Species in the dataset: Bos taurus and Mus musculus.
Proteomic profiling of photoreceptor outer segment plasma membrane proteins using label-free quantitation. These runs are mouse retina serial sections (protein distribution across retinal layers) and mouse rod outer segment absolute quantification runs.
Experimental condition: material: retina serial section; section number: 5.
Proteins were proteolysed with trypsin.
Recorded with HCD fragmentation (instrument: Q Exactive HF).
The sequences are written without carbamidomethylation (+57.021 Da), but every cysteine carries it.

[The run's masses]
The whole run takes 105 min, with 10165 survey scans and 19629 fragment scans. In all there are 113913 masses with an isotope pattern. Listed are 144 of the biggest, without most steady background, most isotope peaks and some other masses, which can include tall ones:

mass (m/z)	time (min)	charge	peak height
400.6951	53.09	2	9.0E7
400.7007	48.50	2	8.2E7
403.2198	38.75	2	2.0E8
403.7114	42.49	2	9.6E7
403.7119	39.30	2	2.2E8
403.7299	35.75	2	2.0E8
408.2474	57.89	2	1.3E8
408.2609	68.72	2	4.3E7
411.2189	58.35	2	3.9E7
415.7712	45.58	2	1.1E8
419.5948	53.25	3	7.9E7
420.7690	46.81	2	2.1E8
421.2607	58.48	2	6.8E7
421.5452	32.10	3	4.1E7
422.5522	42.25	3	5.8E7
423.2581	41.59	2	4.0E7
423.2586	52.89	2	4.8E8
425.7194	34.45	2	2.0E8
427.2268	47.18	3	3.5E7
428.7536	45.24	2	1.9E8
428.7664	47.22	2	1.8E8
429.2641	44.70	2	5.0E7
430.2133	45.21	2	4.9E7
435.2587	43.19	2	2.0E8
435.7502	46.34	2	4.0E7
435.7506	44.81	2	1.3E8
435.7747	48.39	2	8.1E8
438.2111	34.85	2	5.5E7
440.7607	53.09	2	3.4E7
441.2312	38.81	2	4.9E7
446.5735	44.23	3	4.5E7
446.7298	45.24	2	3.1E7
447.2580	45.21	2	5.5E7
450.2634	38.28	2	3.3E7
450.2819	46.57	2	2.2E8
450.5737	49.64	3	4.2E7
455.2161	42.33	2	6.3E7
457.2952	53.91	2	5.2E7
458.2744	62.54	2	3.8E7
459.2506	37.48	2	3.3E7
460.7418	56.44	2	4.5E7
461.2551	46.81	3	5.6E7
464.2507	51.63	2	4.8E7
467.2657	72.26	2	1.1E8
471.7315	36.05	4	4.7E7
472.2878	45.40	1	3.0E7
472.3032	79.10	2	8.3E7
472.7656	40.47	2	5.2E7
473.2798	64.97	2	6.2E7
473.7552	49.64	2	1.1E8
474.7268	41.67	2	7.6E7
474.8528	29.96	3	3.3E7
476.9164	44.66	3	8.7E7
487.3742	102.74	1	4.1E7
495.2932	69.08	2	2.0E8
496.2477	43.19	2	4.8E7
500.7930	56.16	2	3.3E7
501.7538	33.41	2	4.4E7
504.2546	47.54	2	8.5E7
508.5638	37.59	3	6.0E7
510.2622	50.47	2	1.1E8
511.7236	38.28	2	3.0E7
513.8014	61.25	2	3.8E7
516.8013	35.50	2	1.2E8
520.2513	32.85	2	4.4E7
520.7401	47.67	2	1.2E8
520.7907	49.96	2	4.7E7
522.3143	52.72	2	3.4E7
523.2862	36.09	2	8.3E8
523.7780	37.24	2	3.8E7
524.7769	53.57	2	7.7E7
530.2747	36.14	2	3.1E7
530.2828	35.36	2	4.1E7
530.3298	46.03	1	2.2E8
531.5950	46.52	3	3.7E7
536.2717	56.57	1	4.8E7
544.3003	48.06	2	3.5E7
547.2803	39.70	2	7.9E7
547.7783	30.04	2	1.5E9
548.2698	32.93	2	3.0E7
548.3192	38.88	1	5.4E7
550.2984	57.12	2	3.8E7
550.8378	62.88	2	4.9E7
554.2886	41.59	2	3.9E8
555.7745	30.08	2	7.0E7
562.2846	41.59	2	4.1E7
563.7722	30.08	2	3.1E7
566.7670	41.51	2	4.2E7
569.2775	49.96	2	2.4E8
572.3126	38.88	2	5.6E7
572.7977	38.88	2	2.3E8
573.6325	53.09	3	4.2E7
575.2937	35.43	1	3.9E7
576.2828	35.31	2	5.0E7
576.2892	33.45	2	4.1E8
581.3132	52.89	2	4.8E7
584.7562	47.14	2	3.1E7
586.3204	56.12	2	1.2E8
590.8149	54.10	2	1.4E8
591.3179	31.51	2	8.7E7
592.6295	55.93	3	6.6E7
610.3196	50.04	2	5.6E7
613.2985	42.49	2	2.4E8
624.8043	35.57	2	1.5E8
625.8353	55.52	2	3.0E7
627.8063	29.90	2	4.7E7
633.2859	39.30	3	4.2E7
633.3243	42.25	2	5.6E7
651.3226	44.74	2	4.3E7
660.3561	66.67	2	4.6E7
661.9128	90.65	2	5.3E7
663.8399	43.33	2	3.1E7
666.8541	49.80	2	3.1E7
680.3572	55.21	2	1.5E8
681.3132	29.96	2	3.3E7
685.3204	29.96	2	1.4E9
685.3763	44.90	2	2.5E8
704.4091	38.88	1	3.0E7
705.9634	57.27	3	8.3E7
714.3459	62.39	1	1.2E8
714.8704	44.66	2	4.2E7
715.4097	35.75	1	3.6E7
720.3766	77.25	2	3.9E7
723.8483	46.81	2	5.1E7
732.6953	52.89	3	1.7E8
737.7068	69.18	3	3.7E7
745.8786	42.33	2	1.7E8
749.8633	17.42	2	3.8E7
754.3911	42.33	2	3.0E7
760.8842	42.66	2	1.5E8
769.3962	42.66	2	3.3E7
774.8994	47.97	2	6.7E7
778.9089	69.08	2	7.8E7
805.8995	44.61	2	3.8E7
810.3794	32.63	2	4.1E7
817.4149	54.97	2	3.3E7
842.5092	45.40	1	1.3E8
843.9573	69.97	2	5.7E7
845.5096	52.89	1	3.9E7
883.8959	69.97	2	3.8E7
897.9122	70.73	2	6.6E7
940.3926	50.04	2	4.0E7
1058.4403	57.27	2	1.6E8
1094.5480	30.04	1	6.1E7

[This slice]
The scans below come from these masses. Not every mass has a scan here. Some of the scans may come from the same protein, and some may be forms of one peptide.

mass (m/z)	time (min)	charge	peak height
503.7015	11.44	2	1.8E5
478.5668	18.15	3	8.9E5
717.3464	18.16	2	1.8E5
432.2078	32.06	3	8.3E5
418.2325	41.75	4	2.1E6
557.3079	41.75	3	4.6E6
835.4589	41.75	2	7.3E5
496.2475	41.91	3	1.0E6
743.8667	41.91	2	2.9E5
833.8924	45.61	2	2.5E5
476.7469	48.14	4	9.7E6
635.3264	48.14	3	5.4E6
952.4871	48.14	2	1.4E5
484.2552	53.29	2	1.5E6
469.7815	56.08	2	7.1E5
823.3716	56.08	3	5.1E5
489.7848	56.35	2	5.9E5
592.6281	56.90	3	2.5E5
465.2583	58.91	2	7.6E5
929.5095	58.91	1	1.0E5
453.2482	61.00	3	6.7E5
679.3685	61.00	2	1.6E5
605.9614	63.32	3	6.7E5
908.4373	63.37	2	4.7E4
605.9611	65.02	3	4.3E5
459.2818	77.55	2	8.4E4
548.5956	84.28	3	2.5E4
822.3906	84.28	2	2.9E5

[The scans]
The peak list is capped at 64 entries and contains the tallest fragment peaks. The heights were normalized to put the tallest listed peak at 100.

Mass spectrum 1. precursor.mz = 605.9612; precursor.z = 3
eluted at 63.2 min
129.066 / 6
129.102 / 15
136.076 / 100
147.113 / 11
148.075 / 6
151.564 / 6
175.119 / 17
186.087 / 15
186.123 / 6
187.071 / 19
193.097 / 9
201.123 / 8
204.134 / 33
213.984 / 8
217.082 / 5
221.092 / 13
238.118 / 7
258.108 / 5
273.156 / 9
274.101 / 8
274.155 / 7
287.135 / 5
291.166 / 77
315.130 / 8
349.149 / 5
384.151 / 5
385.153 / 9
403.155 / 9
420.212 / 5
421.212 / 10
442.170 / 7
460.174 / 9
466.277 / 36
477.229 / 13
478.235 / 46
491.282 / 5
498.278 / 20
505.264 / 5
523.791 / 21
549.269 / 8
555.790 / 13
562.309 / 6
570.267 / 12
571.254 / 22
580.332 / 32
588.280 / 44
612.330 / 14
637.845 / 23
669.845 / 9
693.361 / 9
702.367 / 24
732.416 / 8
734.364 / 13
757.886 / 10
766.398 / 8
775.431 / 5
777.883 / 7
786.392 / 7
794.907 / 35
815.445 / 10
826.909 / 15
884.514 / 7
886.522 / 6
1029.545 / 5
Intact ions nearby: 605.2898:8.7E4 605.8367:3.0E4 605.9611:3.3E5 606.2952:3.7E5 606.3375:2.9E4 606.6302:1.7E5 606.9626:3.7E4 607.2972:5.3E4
Best candidate: YGQEDIDVM(+15.99)GLTFRR
Posterior probability: 99%
Source protein: S-arrestin (Sag, P20443)
Interpreted peaks: 136.076 is imm Y, 175.119 is y1, 193.097 is a2, 221.092 is b2, 315.130 is internal GQE, 349.149 is b3, 466.277 is y8-CH4SO++, 498.278 is y8++, 523.791 is y9-CH4SO++, 555.790 is y9++, 562.309 is y4-NH3, 580.332 is y10-CH4SO++, 612.330 is y10++, 637.845 is y11-CH4SO++, 669.845 is y11++, 702.367 is y12-CH4SO++, 732.416 is y6-NH3, 734.364 is y12++, 794.907 is y14-CH4SO++, 826.909 is y14++

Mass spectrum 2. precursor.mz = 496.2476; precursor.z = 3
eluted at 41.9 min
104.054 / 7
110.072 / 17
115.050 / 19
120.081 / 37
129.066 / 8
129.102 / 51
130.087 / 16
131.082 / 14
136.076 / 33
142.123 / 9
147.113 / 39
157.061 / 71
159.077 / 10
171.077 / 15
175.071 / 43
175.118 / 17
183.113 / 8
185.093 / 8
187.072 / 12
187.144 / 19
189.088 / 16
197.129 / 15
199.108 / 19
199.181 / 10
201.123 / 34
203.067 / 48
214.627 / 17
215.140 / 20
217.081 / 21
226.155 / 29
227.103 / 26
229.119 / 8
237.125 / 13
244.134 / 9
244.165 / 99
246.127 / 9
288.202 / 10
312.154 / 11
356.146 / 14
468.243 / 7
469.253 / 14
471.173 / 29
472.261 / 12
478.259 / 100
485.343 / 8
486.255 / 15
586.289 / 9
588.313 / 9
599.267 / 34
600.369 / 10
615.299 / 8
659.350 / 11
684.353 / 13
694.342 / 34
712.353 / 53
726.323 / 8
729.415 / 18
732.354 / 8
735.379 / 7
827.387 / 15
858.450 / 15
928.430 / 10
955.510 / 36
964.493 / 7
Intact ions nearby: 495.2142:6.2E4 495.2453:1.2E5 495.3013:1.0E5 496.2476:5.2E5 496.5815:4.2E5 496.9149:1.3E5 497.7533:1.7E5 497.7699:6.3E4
Best candidate: SDITDPEEDKIPK
Posterior probability: 99%
Source protein: S-arrestin (Sag, P20443)
Interpreted peaks: 129.102 is y1-H2O, 130.087 is y1-NH3, 147.113 is y1, 175.071 is a2, 203.067 is b2, 226.155 is y2-H2O, 244.165 is y2, 356.146 is internal PEE, 469.253 is y8-H2O++, 471.173 is internal DPEE, 478.259 is y8++, 485.343 is y4, 486.255 is internal EDKI, 586.289 is y10++, 599.267 is internal PEEDK, 600.369 is y5, 712.353 is internal PEEDKI, 729.415 is y6, 858.450 is y7, 955.510 is y8

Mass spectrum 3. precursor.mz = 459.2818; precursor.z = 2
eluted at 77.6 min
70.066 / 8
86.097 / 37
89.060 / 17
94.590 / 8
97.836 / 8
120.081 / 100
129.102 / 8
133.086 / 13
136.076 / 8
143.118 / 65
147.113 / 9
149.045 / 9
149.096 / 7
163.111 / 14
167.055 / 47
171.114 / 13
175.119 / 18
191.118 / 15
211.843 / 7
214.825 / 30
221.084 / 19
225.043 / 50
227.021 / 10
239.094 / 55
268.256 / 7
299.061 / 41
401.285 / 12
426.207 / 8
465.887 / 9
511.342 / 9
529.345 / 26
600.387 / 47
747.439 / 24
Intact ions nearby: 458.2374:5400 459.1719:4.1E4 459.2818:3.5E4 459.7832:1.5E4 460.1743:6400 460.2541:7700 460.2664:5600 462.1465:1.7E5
Best candidate: GLFAQLIR
Posterior probability: 99%
Source protein: Solute carrier family 25 member 33 (Slc25a33, Q3TZX3)
Interpreted peaks: 86.097 is imm L/I, 120.081 is imm F, 143.118 is a2, 171.114 is b2, 175.119 is y1, 401.285 is y3, 529.345 is y4, 600.387 is y5, 747.439 is y6

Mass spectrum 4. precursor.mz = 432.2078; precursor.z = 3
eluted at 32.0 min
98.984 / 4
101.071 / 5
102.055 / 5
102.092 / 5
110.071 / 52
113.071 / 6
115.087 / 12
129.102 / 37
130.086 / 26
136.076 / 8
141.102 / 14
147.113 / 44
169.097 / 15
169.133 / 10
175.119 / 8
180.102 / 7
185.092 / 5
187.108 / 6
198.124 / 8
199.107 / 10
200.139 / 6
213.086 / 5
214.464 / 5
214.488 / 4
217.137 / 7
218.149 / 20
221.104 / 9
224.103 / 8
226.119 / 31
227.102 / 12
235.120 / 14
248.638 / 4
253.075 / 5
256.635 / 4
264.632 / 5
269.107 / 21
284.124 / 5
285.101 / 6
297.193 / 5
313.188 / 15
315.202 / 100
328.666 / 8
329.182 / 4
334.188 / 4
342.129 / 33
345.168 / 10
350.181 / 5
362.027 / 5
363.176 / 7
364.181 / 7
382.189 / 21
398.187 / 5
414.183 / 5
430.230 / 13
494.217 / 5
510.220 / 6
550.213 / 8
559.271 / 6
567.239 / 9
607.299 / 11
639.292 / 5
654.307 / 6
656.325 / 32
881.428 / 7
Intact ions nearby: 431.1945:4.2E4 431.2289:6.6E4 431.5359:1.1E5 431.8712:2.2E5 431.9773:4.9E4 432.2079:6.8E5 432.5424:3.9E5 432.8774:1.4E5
Best candidate: LM(+31.99)HPQPEDPAK
Posterior probability: 80%
Source protein: S-arrestin (Sag, P20443), if the peptide is right
Interpreted peaks: 101.071 is imm Q, 102.055 is imm E, 110.071 is imm H, 129.102 is y1-H2O, 130.086 is y1-NH3, 147.113 is y1, 200.139 is y2-H2O, 218.149 is y2, 284.124 is internal DPA, 297.193 is y3-H2O, 315.202 is y3, 328.666 is y6++, 342.129 is internal PED, 363.176 is internal HPQ, 414.183 is b3, 430.230 is y4, 510.220 is internal PEDPA, 559.271 is y5, 567.239 is internal PQPED, 639.292 is b5, 656.325 is y6, 881.428 is y8

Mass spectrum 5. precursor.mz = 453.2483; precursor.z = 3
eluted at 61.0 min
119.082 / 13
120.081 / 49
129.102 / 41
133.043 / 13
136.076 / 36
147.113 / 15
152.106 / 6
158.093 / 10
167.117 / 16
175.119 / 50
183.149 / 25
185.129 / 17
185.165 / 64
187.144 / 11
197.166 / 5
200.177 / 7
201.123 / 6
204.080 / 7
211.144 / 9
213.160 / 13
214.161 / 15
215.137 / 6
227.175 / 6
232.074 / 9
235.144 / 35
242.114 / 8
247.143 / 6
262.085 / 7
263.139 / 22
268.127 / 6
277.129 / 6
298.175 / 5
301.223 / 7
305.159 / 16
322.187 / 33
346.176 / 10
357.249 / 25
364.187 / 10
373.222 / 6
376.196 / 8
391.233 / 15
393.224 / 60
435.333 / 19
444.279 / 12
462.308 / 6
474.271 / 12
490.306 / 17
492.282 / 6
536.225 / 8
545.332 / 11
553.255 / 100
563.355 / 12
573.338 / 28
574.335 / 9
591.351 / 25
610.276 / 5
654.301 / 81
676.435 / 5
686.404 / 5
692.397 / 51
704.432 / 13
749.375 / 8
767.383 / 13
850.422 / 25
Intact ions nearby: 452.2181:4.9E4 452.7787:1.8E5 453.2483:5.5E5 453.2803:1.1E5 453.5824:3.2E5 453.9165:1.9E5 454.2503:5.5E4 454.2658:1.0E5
Best candidate: KVYVTLTCAFR
Posterior probability: 99%
Source protein: S-arrestin (Sag, P20443)
Interpreted peaks: 120.081 is imm F, 133.043 is imm C(cam), 136.076 is imm Y, 158.093 is y1-NH3, 175.119 is y1, 187.144 is internal TL-CO, 200.177 is a2, 201.123 is internal VT, 204.080 is internal CA-CO, 211.144 is b2-NH3, 215.137 is internal TL, 232.074 is internal CA, 235.144 is internal VY-CO, 262.085 is internal TC, 263.139 is internal VY, 277.129 is y4++, 305.159 is y2-NH3, 322.187 is y2, 346.176 is internal YVT-H2O, 364.187 is internal YVT, 373.222 is b3-H2O, 376.196 is y3-NH3, 391.233 is b3, 393.224 is y3, 462.308 is a4, 490.306 is b4, 536.225 is y4-NH3, 553.255 is y4, 563.355 is a5, 573.338 is b5-H2O, 591.351 is b5, 654.301 is y5, 676.435 is a6, 704.432 is b6, 749.375 is y6-H2O, 767.383 is y6, 850.422 is y7-H2O
Likely interfering peptide: VIFTSPIK/2 at m/z 452.78, with 147.113 is y1, 213.160 is b2, 357.249 is y3, 444.279 is y4, 545.332 is y5, 692.397 is y6

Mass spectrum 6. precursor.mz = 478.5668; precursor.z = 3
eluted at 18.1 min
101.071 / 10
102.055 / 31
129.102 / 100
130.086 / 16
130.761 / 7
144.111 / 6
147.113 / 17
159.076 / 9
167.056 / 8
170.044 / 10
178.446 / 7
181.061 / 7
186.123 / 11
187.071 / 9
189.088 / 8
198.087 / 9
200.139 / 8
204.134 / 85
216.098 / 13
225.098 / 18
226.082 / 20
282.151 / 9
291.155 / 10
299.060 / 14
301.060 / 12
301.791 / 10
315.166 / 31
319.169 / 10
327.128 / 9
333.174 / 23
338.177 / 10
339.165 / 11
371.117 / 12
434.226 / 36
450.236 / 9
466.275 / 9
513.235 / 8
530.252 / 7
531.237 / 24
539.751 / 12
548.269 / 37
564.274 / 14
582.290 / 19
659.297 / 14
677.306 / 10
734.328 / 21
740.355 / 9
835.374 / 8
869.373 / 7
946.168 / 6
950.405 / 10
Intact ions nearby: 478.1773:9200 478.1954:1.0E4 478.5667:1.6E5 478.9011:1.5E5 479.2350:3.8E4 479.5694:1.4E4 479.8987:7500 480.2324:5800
Best candidate: QNLKDTGENTEGK
Posterior probability: 99%
Source protein: S-arrestin (Sag, P20443)
Interpreted peaks: 101.071 is a1, 102.055 is imm E, 129.102 is y1-H2O, 130.086 is y1-NH3, 147.113 is y1, 159.076 is internal TG, 186.123 is y2-H2O, 187.071 is internal GE, 198.087 is internal NT-H2O, 204.134 is y2, 216.098 is internal NT, 225.098 is b2-H2O, 226.082 is b2-NH3, 291.155 is b5-H2O++, 315.166 is y3-H2O, 333.174 is y3, 338.177 is b3-H2O, 339.165 is y6++, 434.226 is y4, 466.275 is b4-H2O, 530.252 is y5-H2O, 531.237 is y5-NH3, 539.751 is y10++, 548.269 is y5, 582.290 is b5-NH3, 659.297 is y6-H2O, 677.306 is y6, 734.328 is y7, 740.355 is b7-NH3, 835.374 is y8, 950.405 is y9

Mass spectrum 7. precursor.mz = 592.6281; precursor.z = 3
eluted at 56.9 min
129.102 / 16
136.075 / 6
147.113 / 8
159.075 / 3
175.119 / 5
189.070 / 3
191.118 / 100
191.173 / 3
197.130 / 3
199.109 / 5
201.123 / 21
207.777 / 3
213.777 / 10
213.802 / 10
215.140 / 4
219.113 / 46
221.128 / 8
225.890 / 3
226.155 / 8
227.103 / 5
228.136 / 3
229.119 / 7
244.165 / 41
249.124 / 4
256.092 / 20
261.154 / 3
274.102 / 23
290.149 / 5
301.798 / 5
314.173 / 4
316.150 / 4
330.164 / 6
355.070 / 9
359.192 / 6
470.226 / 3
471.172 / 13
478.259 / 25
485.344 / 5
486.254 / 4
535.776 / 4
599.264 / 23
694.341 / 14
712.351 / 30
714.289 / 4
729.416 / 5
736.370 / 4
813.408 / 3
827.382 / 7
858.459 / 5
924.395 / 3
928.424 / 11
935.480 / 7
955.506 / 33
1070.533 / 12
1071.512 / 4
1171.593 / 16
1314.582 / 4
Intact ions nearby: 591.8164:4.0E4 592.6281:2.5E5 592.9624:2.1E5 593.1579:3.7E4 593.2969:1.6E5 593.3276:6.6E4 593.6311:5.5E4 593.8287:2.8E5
Relative to scan 2, the neutral mass is about 289.14 Da heavier. Shared peaks include scan 2's y1, y2, y4, y6, y7, y8 and y8++.
Best candidate: AFASDITDPEEDKIPK
Posterior probability: 99%
Source protein: S-arrestin (Sag, P20443)
Interpreted peaks: 129.102 is y1-H2O, 147.113 is y1, 159.075 is internal AS, 191.118 is a2, 197.130 is internal IT-H2O, 199.109 is internal PE-CO, 201.123 is internal DI-CO, 215.140 is internal IT, 219.113 is b2, 226.155 is y2-H2O, 227.103 is internal PE, 229.119 is internal DI, 244.165 is y2, 256.092 is internal ASD-H2O, 274.102 is internal ASD, 290.149 is b3, 316.150 is internal SDI, 330.164 is internal DIT, 471.172 is internal DPEE, 478.259 is y8++, 485.344 is y4, 486.254 is internal EDKI, 535.776 is y9++, 599.264 is internal PEEDK, 712.351 is internal PEEDKI, 729.416 is y6, 858.459 is y7, 955.506 is y8, 1070.533 is y9, 1171.593 is y10

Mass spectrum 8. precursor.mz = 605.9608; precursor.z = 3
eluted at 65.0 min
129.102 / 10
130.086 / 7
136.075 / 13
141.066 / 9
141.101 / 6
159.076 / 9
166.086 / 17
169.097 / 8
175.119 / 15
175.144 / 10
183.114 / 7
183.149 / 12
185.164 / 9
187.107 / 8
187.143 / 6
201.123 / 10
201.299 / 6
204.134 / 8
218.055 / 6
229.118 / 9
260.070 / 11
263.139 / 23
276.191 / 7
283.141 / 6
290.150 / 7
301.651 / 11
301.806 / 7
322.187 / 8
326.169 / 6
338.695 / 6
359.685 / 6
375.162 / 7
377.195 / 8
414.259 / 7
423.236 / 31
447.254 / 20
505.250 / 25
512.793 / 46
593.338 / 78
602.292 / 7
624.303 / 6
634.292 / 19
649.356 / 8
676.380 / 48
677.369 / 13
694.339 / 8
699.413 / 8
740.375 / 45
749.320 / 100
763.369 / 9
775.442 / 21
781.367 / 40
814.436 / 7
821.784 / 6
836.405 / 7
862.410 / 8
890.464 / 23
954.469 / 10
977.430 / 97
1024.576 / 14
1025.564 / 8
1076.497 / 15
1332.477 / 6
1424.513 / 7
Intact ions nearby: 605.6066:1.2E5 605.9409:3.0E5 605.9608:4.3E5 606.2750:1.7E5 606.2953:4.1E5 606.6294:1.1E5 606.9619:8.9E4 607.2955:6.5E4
Best candidate: RYGQEDIDVM(+15.99)GLTFR
Posterior probability: 99%
Source protein: S-arrestin (Sag, P20443)
Interpreted peaks: 136.075 is imm Y, 175.119 is y1, 201.123 is internal DI-CO, 229.118 is internal DI, 322.187 is y2, 375.162 is b6++, 377.195 is b3, 423.236 is y3, 505.250 is b4, 593.338 is y5, 634.292 is b5, 676.380 is y6-CH4SO, 740.375 is y6, 749.320 is b6, 775.442 is y7-CH4SO, 862.410 is b7, 954.469 is y8, 977.430 is b8, 1076.497 is b9

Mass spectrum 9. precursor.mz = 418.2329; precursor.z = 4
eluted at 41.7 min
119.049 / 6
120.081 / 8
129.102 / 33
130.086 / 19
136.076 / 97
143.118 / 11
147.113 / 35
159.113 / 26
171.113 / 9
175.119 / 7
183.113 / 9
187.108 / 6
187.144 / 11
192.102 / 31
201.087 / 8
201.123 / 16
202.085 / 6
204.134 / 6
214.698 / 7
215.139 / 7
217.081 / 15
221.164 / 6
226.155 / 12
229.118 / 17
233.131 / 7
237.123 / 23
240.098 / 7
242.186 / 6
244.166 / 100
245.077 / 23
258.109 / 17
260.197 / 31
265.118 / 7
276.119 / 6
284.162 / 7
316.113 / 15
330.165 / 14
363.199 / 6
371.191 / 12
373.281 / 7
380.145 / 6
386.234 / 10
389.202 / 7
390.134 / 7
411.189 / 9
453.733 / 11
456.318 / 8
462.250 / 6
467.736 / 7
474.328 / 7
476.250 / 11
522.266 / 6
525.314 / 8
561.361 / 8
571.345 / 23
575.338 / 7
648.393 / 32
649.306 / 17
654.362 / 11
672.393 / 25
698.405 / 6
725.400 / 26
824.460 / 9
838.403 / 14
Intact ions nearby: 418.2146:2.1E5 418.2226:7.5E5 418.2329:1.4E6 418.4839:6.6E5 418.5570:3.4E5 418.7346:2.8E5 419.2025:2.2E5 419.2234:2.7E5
Best candidate: IKHEDTNLASSTIIK
Posterior probability: 99%
Source protein: S-arrestin (Sag, P20443)
Interpreted peaks: 129.102 is y1-H2O, 130.086 is y1-NH3, 147.113 is y1, 187.144 is y3++, 242.186 is b2, 258.109 is internal SST-H2O, 260.197 is y2, 276.119 is internal SST, 373.281 is y3, 389.202 is internal SSTI, 411.189 is b7-NH3++, 456.318 is y4-H2O, 467.736 is b8-NH3++, 474.328 is y4, 476.250 is b8++, 561.361 is y5, 648.393 is y6, 838.403 is b7

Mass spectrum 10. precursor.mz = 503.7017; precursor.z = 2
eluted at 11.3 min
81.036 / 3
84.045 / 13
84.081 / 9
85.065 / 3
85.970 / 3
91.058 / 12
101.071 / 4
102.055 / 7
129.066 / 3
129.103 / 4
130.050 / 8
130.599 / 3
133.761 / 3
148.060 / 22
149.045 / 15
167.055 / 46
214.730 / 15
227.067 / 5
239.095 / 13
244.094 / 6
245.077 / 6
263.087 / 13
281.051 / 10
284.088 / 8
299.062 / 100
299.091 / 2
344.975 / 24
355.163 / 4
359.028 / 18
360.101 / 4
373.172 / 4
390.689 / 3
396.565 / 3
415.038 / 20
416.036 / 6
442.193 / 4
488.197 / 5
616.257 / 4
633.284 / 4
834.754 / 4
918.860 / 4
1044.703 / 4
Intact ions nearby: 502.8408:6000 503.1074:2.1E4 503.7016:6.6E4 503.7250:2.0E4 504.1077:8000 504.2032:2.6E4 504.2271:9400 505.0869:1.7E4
Best candidate: KDEDAGQDE
Posterior probability: 90%
Source protein: S-arrestin (Sag, P20443)
Interpreted peaks: 84.045 is imm E-H2O, 84.081 is imm K-NH3, 101.071 is imm Q, 102.055 is imm E, 130.050 is y1-H2O, 148.060 is y1, 245.077 is y2-H2O, 263.087 is y2, 355.163 is b3-H2O, 373.172 is b3, 488.197 is b4, 616.257 is b6

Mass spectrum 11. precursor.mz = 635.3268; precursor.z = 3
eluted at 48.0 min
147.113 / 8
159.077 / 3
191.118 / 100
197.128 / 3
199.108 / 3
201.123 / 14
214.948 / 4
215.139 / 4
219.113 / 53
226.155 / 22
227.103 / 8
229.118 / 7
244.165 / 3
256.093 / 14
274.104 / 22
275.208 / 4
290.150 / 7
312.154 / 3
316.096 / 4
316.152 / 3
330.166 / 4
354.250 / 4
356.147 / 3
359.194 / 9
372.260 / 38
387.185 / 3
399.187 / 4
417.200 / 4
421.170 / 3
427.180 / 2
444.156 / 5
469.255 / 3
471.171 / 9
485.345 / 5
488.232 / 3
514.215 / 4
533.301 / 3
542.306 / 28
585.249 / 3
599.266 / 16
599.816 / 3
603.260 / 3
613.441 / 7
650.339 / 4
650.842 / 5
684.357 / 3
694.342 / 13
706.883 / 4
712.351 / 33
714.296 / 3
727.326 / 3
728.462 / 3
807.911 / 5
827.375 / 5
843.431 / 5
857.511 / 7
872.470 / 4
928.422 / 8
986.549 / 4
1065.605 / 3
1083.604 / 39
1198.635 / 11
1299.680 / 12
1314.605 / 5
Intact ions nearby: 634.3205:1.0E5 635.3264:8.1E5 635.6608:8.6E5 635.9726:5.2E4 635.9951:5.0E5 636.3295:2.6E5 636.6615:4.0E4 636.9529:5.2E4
Compared with scan 7, this peptide measures about 128.10 Da heavier. Recurring here: scan 7's b2, b3 and y1. Moved by the same mass: scan 7's y2 to 372.260 (y3 here), y4 to 613.441 (y5 here), y6 to 857.511 (y7 here), y7 to 986.549 (y8 here), y8 to 1083.604 (y9 here).
Best candidate: AFASDITDPEEDKIPKK
Posterior probability: 99%
Source protein: S-arrestin (Sag, P20443)
Interpreted peaks: 147.113 is y1, 159.077 is internal AS, 191.118 is a2, 197.128 is internal IT-H2O, 199.108 is internal PE-CO, 201.123 is internal DI-CO, 215.139 is internal IT, 219.113 is b2, 226.155 is internal PK, 227.103 is internal PE, 229.118 is internal DI, 256.093 is internal ASD-H2O, 274.104 is internal ASD, 275.208 is y2, 290.150 is b3, 312.154 is internal DIT-H2O, 316.152 is internal SDI, 330.166 is internal DIT, 354.250 is y3-H2O, 356.147 is internal PEE, 372.260 is y3, 387.185 is internal ASDI, 417.200 is internal SDIT, 421.170 is internal FASD, 471.171 is internal DPEE, 485.345 is y4, 533.301 is y9-H2O++, 542.306 is y9++, 599.266 is internal PEEDK, 599.816 is y10++, 613.441 is y5, 650.339 is y11++, 650.842 is y11++ M+1, 706.883 is y12++, 712.351 is internal PEEDKI, 728.462 is y6, 807.911 is y14++, 843.431 is y15++, 857.511 is y7, 986.549 is y8, 1065.605 is y9-H2O, 1083.604 is y9, 1198.635 is y10, 1299.680 is y11

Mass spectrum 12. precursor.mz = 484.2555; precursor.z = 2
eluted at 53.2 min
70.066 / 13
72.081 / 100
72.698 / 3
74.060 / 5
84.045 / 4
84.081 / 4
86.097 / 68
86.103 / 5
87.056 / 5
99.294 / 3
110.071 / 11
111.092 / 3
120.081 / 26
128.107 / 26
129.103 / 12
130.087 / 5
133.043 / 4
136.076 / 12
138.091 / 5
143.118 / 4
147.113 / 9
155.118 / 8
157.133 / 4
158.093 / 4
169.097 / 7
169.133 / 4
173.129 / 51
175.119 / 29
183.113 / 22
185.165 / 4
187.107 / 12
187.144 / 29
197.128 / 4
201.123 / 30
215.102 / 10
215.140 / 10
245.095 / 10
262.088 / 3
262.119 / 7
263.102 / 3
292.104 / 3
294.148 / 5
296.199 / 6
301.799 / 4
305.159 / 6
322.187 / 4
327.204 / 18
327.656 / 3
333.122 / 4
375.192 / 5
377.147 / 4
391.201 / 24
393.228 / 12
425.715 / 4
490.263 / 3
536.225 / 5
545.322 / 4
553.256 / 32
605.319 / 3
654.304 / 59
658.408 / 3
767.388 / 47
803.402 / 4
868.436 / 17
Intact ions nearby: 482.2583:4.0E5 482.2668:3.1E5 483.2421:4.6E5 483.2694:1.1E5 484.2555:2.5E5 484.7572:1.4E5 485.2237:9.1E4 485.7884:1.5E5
Compared with scan 5, the neutral mass is about 390.23 Da lighter. Shared peaks include scan 5's y1, y2, y3, y4, y5 and y6. Shifted by that mass: scan 5's b5 to 201.123 (b2 here).
Best candidate: VTLTCAFR
Posterior probability: 99%
Source protein: S-arrestin (Sag, P20443) (or a close relative)
Interpreted peaks: 72.081 is imm V, 74.060 is imm T, 86.097 is imm L/I, 120.081 is imm F, 133.043 is imm C(cam), 158.093 is y1-NH3, 173.129 is a2, 175.119 is y1, 183.113 is b2-H2O, 187.144 is internal TL-CO, 197.128 is internal TL-H2O, 201.123 is b2, 215.140 is internal TL, 262.088 is internal TC, 296.199 is b3-H2O, 305.159 is y2-NH3, 322.187 is y2, 327.656 is y5++, 333.122 is internal TCA, 375.192 is y6-H2O++, 393.228 is y3, 425.715 is y7-H2O++, 536.225 is y4-NH3, 553.256 is y4, 654.304 is y5, 767.388 is y6, 868.436 is y7

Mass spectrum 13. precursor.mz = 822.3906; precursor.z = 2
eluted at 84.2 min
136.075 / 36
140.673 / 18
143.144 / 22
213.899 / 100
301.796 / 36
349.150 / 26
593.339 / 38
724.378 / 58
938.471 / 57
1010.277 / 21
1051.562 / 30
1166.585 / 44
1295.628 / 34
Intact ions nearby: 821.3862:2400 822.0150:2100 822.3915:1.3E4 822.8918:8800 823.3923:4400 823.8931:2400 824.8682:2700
Best candidate: YGQEDIDVMGLTFR
Posterior probability: 90%
Source protein: S-arrestin (Sag, P20443)
Interpreted peaks: 136.075 is imm Y, 349.150 is b3, 593.339 is y5, 724.378 is y6, 938.471 is y8, 1051.562 is y9, 1166.585 is y10, 1295.628 is y11

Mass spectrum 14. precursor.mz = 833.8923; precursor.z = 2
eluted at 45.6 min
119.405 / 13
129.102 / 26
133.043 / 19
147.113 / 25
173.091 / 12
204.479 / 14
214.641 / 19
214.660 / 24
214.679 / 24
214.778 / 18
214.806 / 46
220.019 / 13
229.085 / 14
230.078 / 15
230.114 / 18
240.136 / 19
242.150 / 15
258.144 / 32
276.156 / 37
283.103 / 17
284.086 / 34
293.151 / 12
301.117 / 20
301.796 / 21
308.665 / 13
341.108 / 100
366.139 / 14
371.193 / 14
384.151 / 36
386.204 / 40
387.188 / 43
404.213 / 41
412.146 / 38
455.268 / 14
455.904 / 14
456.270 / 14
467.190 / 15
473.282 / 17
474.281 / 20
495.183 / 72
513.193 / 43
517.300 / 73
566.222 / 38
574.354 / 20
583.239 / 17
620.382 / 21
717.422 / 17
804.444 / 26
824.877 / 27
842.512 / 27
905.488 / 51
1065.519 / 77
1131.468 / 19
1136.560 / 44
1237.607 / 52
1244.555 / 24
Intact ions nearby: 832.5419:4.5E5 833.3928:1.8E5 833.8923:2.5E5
Best candidate: QGDGATACTSSILQEK selected as M+1
Posterior probability: 99%
Source protein: Membrane-associated phosphatidylinositol transfer protein 3 (Pitpnm3, Q3UHE1)
Interpreted peaks: 129.102 is y1-H2O, 133.043 is imm C(cam), 147.113 is y1, 173.091 is internal AT, 230.078 is internal GDG, 230.114 is internal GAT, 242.150 is internal LQ, 258.144 is y2-H2O, 276.156 is y2, 283.103 is b3-H2O, 284.086 is b3-NH3, 301.117 is b3, 341.108 is b4-NH3, 371.193 is internal LQE, 386.204 is y3-H2O, 387.188 is y3-NH3, 404.213 is y3, 412.146 is b5-NH3, 513.193 is b6-NH3, 517.300 is y4, 583.239 is b7-H2O, 717.422 is y6, 804.444 is y7, 824.877 is precursor-NH3++, 905.488 is y8, 1065.519 is y9, 1131.468 is b12-H2O, 1136.560 is y10, 1237.607 is y11, 1244.555 is b13-H2O

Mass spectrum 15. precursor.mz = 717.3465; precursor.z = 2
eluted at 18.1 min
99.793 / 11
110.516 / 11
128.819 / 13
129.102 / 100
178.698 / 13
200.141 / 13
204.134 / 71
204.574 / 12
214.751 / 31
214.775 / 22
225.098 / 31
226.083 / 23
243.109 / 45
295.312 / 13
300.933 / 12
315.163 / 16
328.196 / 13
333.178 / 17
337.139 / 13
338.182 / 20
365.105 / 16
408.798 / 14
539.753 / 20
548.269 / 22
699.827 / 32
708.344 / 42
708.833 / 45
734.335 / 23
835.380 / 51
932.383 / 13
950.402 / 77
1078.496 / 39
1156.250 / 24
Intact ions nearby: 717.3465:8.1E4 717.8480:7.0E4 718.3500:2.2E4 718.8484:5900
Same neutral mass as scan 6, in a different charge state and at about the same time. Shared peaks include scan 6's y2, y3, y5, y7, y8, y9 and y10++.
Best candidate: QNLKDTGENTEGK
Posterior probability: 99%
Source protein: S-arrestin (Sag, P20443)
Interpreted peaks: 129.102 is y1-H2O, 204.134 is y2, 225.098 is b2-H2O, 226.083 is b2-NH3, 243.109 is b2, 315.163 is y3-H2O, 328.196 is a3, 333.178 is y3, 338.182 is b3-H2O, 539.753 is y10++, 548.269 is y5, 708.344 is precursor-H2O++, 708.833 is precursor-NH3++, 734.335 is y7, 835.380 is y8, 932.383 is y9-H2O, 950.402 is y9, 1078.496 is y10

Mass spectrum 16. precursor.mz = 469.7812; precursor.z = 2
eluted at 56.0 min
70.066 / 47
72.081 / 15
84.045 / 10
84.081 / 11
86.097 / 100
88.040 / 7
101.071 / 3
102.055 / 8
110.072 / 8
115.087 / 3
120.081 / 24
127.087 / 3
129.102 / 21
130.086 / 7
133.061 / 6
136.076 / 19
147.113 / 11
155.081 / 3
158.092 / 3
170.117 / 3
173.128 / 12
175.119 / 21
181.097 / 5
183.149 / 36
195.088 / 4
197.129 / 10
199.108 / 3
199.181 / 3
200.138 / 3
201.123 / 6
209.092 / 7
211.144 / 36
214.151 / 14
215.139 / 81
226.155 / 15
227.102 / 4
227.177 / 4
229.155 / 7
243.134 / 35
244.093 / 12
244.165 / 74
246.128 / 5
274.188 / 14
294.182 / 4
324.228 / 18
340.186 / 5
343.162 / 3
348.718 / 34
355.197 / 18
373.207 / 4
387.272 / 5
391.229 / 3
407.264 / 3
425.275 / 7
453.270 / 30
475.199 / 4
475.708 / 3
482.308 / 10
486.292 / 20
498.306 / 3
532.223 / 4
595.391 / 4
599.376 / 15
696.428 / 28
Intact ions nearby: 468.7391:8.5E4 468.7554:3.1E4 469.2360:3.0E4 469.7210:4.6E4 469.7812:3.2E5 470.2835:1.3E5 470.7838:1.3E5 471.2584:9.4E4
Best candidate: LEPLLEPK
Posterior probability: 99%
Source protein: Membrane-associated phosphatidylinositol transfer protein 3 (Pitpnm3, Q3UHE1)
Interpreted peaks: 70.066 is imm P, 84.045 is imm E-H2O, 84.081 is imm K-NH3, 86.097 is imm L/I, 102.055 is imm E, 129.102 is y1-H2O, 130.086 is y1-NH3, 147.113 is y1, 183.149 is internal PL-CO, 199.108 is internal EP-CO, 199.181 is internal LL-CO, 209.092 is internal EP-H2O, 211.144 is internal PL, 215.139 is a2, 226.155 is y2-H2O, 227.102 is internal EP, 227.177 is internal LL, 243.134 is b2, 244.165 is y2, 324.228 is internal PLL, 340.186 is b3, 348.718 is y6++, 355.197 is y3-H2O, 373.207 is y3, 425.275 is a4, 453.270 is b4, 486.292 is y4, 599.376 is y5, 696.428 is y6

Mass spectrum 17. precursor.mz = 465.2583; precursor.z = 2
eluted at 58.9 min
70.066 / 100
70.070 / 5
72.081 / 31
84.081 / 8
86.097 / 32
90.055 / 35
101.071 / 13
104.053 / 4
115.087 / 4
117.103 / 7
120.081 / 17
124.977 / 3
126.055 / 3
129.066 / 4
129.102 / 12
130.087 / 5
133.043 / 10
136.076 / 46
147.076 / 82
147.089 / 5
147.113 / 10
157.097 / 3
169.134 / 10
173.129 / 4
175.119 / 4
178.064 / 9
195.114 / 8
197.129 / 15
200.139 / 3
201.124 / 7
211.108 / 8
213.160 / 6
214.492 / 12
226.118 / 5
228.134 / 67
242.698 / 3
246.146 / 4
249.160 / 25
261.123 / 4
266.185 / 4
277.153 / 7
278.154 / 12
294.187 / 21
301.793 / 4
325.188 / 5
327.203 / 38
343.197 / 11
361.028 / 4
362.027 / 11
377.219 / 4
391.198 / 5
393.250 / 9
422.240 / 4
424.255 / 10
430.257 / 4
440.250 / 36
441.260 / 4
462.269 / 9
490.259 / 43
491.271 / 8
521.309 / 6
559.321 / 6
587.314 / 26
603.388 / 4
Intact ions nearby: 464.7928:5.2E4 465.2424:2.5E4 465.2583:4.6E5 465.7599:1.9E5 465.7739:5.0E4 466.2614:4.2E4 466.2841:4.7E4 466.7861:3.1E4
Best candidate: VQVYPPVGA
Posterior probability: 99%
Source protein: S-arrestin (Sag, P20443)
Interpreted peaks: 70.066 is imm P, 72.081 is imm V, 90.055 is y1, 101.071 is imm Q, 129.066 is y2-H2O, 129.102 is internal VG-CO, 136.076 is imm Y, 147.076 is y2, 157.097 is internal VG, 169.134 is internal PV-CO, 195.114 is internal PP, 197.129 is internal PV, 200.139 is a2, 211.108 is b2-NH3, 228.134 is b2, 246.146 is y3, 261.123 is internal YP, 325.188 is y4-H2O, 327.203 is b3, 343.197 is y4, 391.198 is internal QVY, 440.250 is y5, 462.269 is a4, 490.259 is b4, 559.321 is a5, 587.314 is b5

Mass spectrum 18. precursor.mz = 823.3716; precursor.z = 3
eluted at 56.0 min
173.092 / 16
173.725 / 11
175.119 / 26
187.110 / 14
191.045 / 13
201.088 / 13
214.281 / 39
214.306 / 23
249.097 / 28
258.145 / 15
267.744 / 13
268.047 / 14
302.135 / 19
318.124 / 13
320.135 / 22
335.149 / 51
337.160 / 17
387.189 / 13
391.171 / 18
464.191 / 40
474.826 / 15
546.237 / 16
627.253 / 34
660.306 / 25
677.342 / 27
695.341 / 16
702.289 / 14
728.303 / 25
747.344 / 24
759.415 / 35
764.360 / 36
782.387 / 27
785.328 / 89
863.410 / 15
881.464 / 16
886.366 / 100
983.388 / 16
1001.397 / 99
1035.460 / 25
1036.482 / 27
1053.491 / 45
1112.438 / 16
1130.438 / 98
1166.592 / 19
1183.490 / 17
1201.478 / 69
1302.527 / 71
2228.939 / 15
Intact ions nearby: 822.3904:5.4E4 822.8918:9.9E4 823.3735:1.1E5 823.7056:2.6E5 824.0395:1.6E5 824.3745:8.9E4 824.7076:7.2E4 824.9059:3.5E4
Best candidate: QHAASSLSVDGLTAEDTGTYECR
Posterior probability: 99%
Source protein: Basigin (Bsg, P18572)
Interpreted peaks: 173.092 is internal TA, 175.119 is y1, 201.088 is internal AE, 249.097 is b2-NH3, 302.135 is internal SVD, 318.124 is y2-NH3, 320.135 is b3-NH3, 335.149 is y2, 337.160 is b3, 387.189 is internal DGLT, 391.171 is b4-NH3, 464.191 is y3, 627.253 is y4, 677.342 is b7-H2O, 695.341 is b7, 728.303 is y5, 764.360 is b8-H2O, 782.387 is b8, 785.328 is y6, 881.464 is b9, 886.366 is y7, 983.388 is y8-H2O, 1001.397 is y8, 1036.482 is b11-NH3, 1053.491 is b11, 1112.438 is y9-H2O, 1130.438 is y9, 1166.592 is b12, 1183.490 is y10-H2O, 1201.478 is y10, 1302.527 is y11

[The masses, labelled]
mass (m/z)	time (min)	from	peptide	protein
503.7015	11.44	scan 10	KDEDAGQDE	Sag
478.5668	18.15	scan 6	QNLKDTGENTEGK	Sag
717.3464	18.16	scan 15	QNLKDTGENTEGK	Sag
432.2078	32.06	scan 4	LM(+31.99)HPQPEDPAK (uncertain)	Sag, if the peptide is right
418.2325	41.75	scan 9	IKHEDTNLASSTIIK	Sag
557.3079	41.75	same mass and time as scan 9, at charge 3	IKHEDTNLASSTIIK	Sag
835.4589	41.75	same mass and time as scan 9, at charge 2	IKHEDTNLASSTIIK	Sag
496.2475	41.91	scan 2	SDITDPEEDKIPK	Sag
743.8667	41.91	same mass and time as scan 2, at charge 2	SDITDPEEDKIPK	Sag
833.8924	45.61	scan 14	QGDGATACTSSILQEK selected as M+1	Pitpnm3
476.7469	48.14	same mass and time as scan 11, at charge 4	AFASDITDPEEDKIPKK	Sag
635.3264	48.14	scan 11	AFASDITDPEEDKIPKK	Sag
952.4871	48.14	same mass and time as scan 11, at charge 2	AFASDITDPEEDKIPKK	Sag
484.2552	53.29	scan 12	VTLTCAFR	Sag (or a close relative)
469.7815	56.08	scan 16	LEPLLEPK	Pitpnm3
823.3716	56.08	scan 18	QHAASSLSVDGLTAEDTGTYECR	Bsg
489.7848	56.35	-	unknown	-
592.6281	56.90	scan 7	AFASDITDPEEDKIPK	Sag
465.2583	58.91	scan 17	VQVYPPVGA	Sag
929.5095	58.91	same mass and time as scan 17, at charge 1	VQVYPPVGA	Sag
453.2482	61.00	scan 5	KVYVTLTCAFR	Sag
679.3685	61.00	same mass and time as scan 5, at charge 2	KVYVTLTCAFR	Sag
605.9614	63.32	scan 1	YGQEDIDVM(+15.99)GLTFRR	Sag
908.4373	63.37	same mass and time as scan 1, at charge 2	YGQEDIDVM(+15.99)GLTFRR	Sag
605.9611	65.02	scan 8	RYGQEDIDVM(+15.99)GLTFR	Sag
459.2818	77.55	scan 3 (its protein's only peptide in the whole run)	GLFAQLIR	Slc25a33 (rests on one peptide)
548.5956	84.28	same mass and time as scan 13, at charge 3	YGQEDIDVMGLTFR	Sag
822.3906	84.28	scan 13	YGQEDIDVMGLTFR	Sag

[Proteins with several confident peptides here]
- Scans 1, 2, 5, 6, 7, 8, 9, 10, 11, 12, 13, 15 and 17: 12 peptides of S-arrestin (Sag, P20443). These scans cover residues 57-82, 89-97, 152-168, 300-314 and 382-403 of its 403 residues. 1 of the peptides could also come from a close relative. Scan 4 may belong here too.
- Scans 14 and 16: 2 peptides of Membrane-associated phosphatidylinositol transfer protein 3 (Pitpnm3, Q3UHE1). These scans cover residues 75-90 and 444-451 of its 974 residues.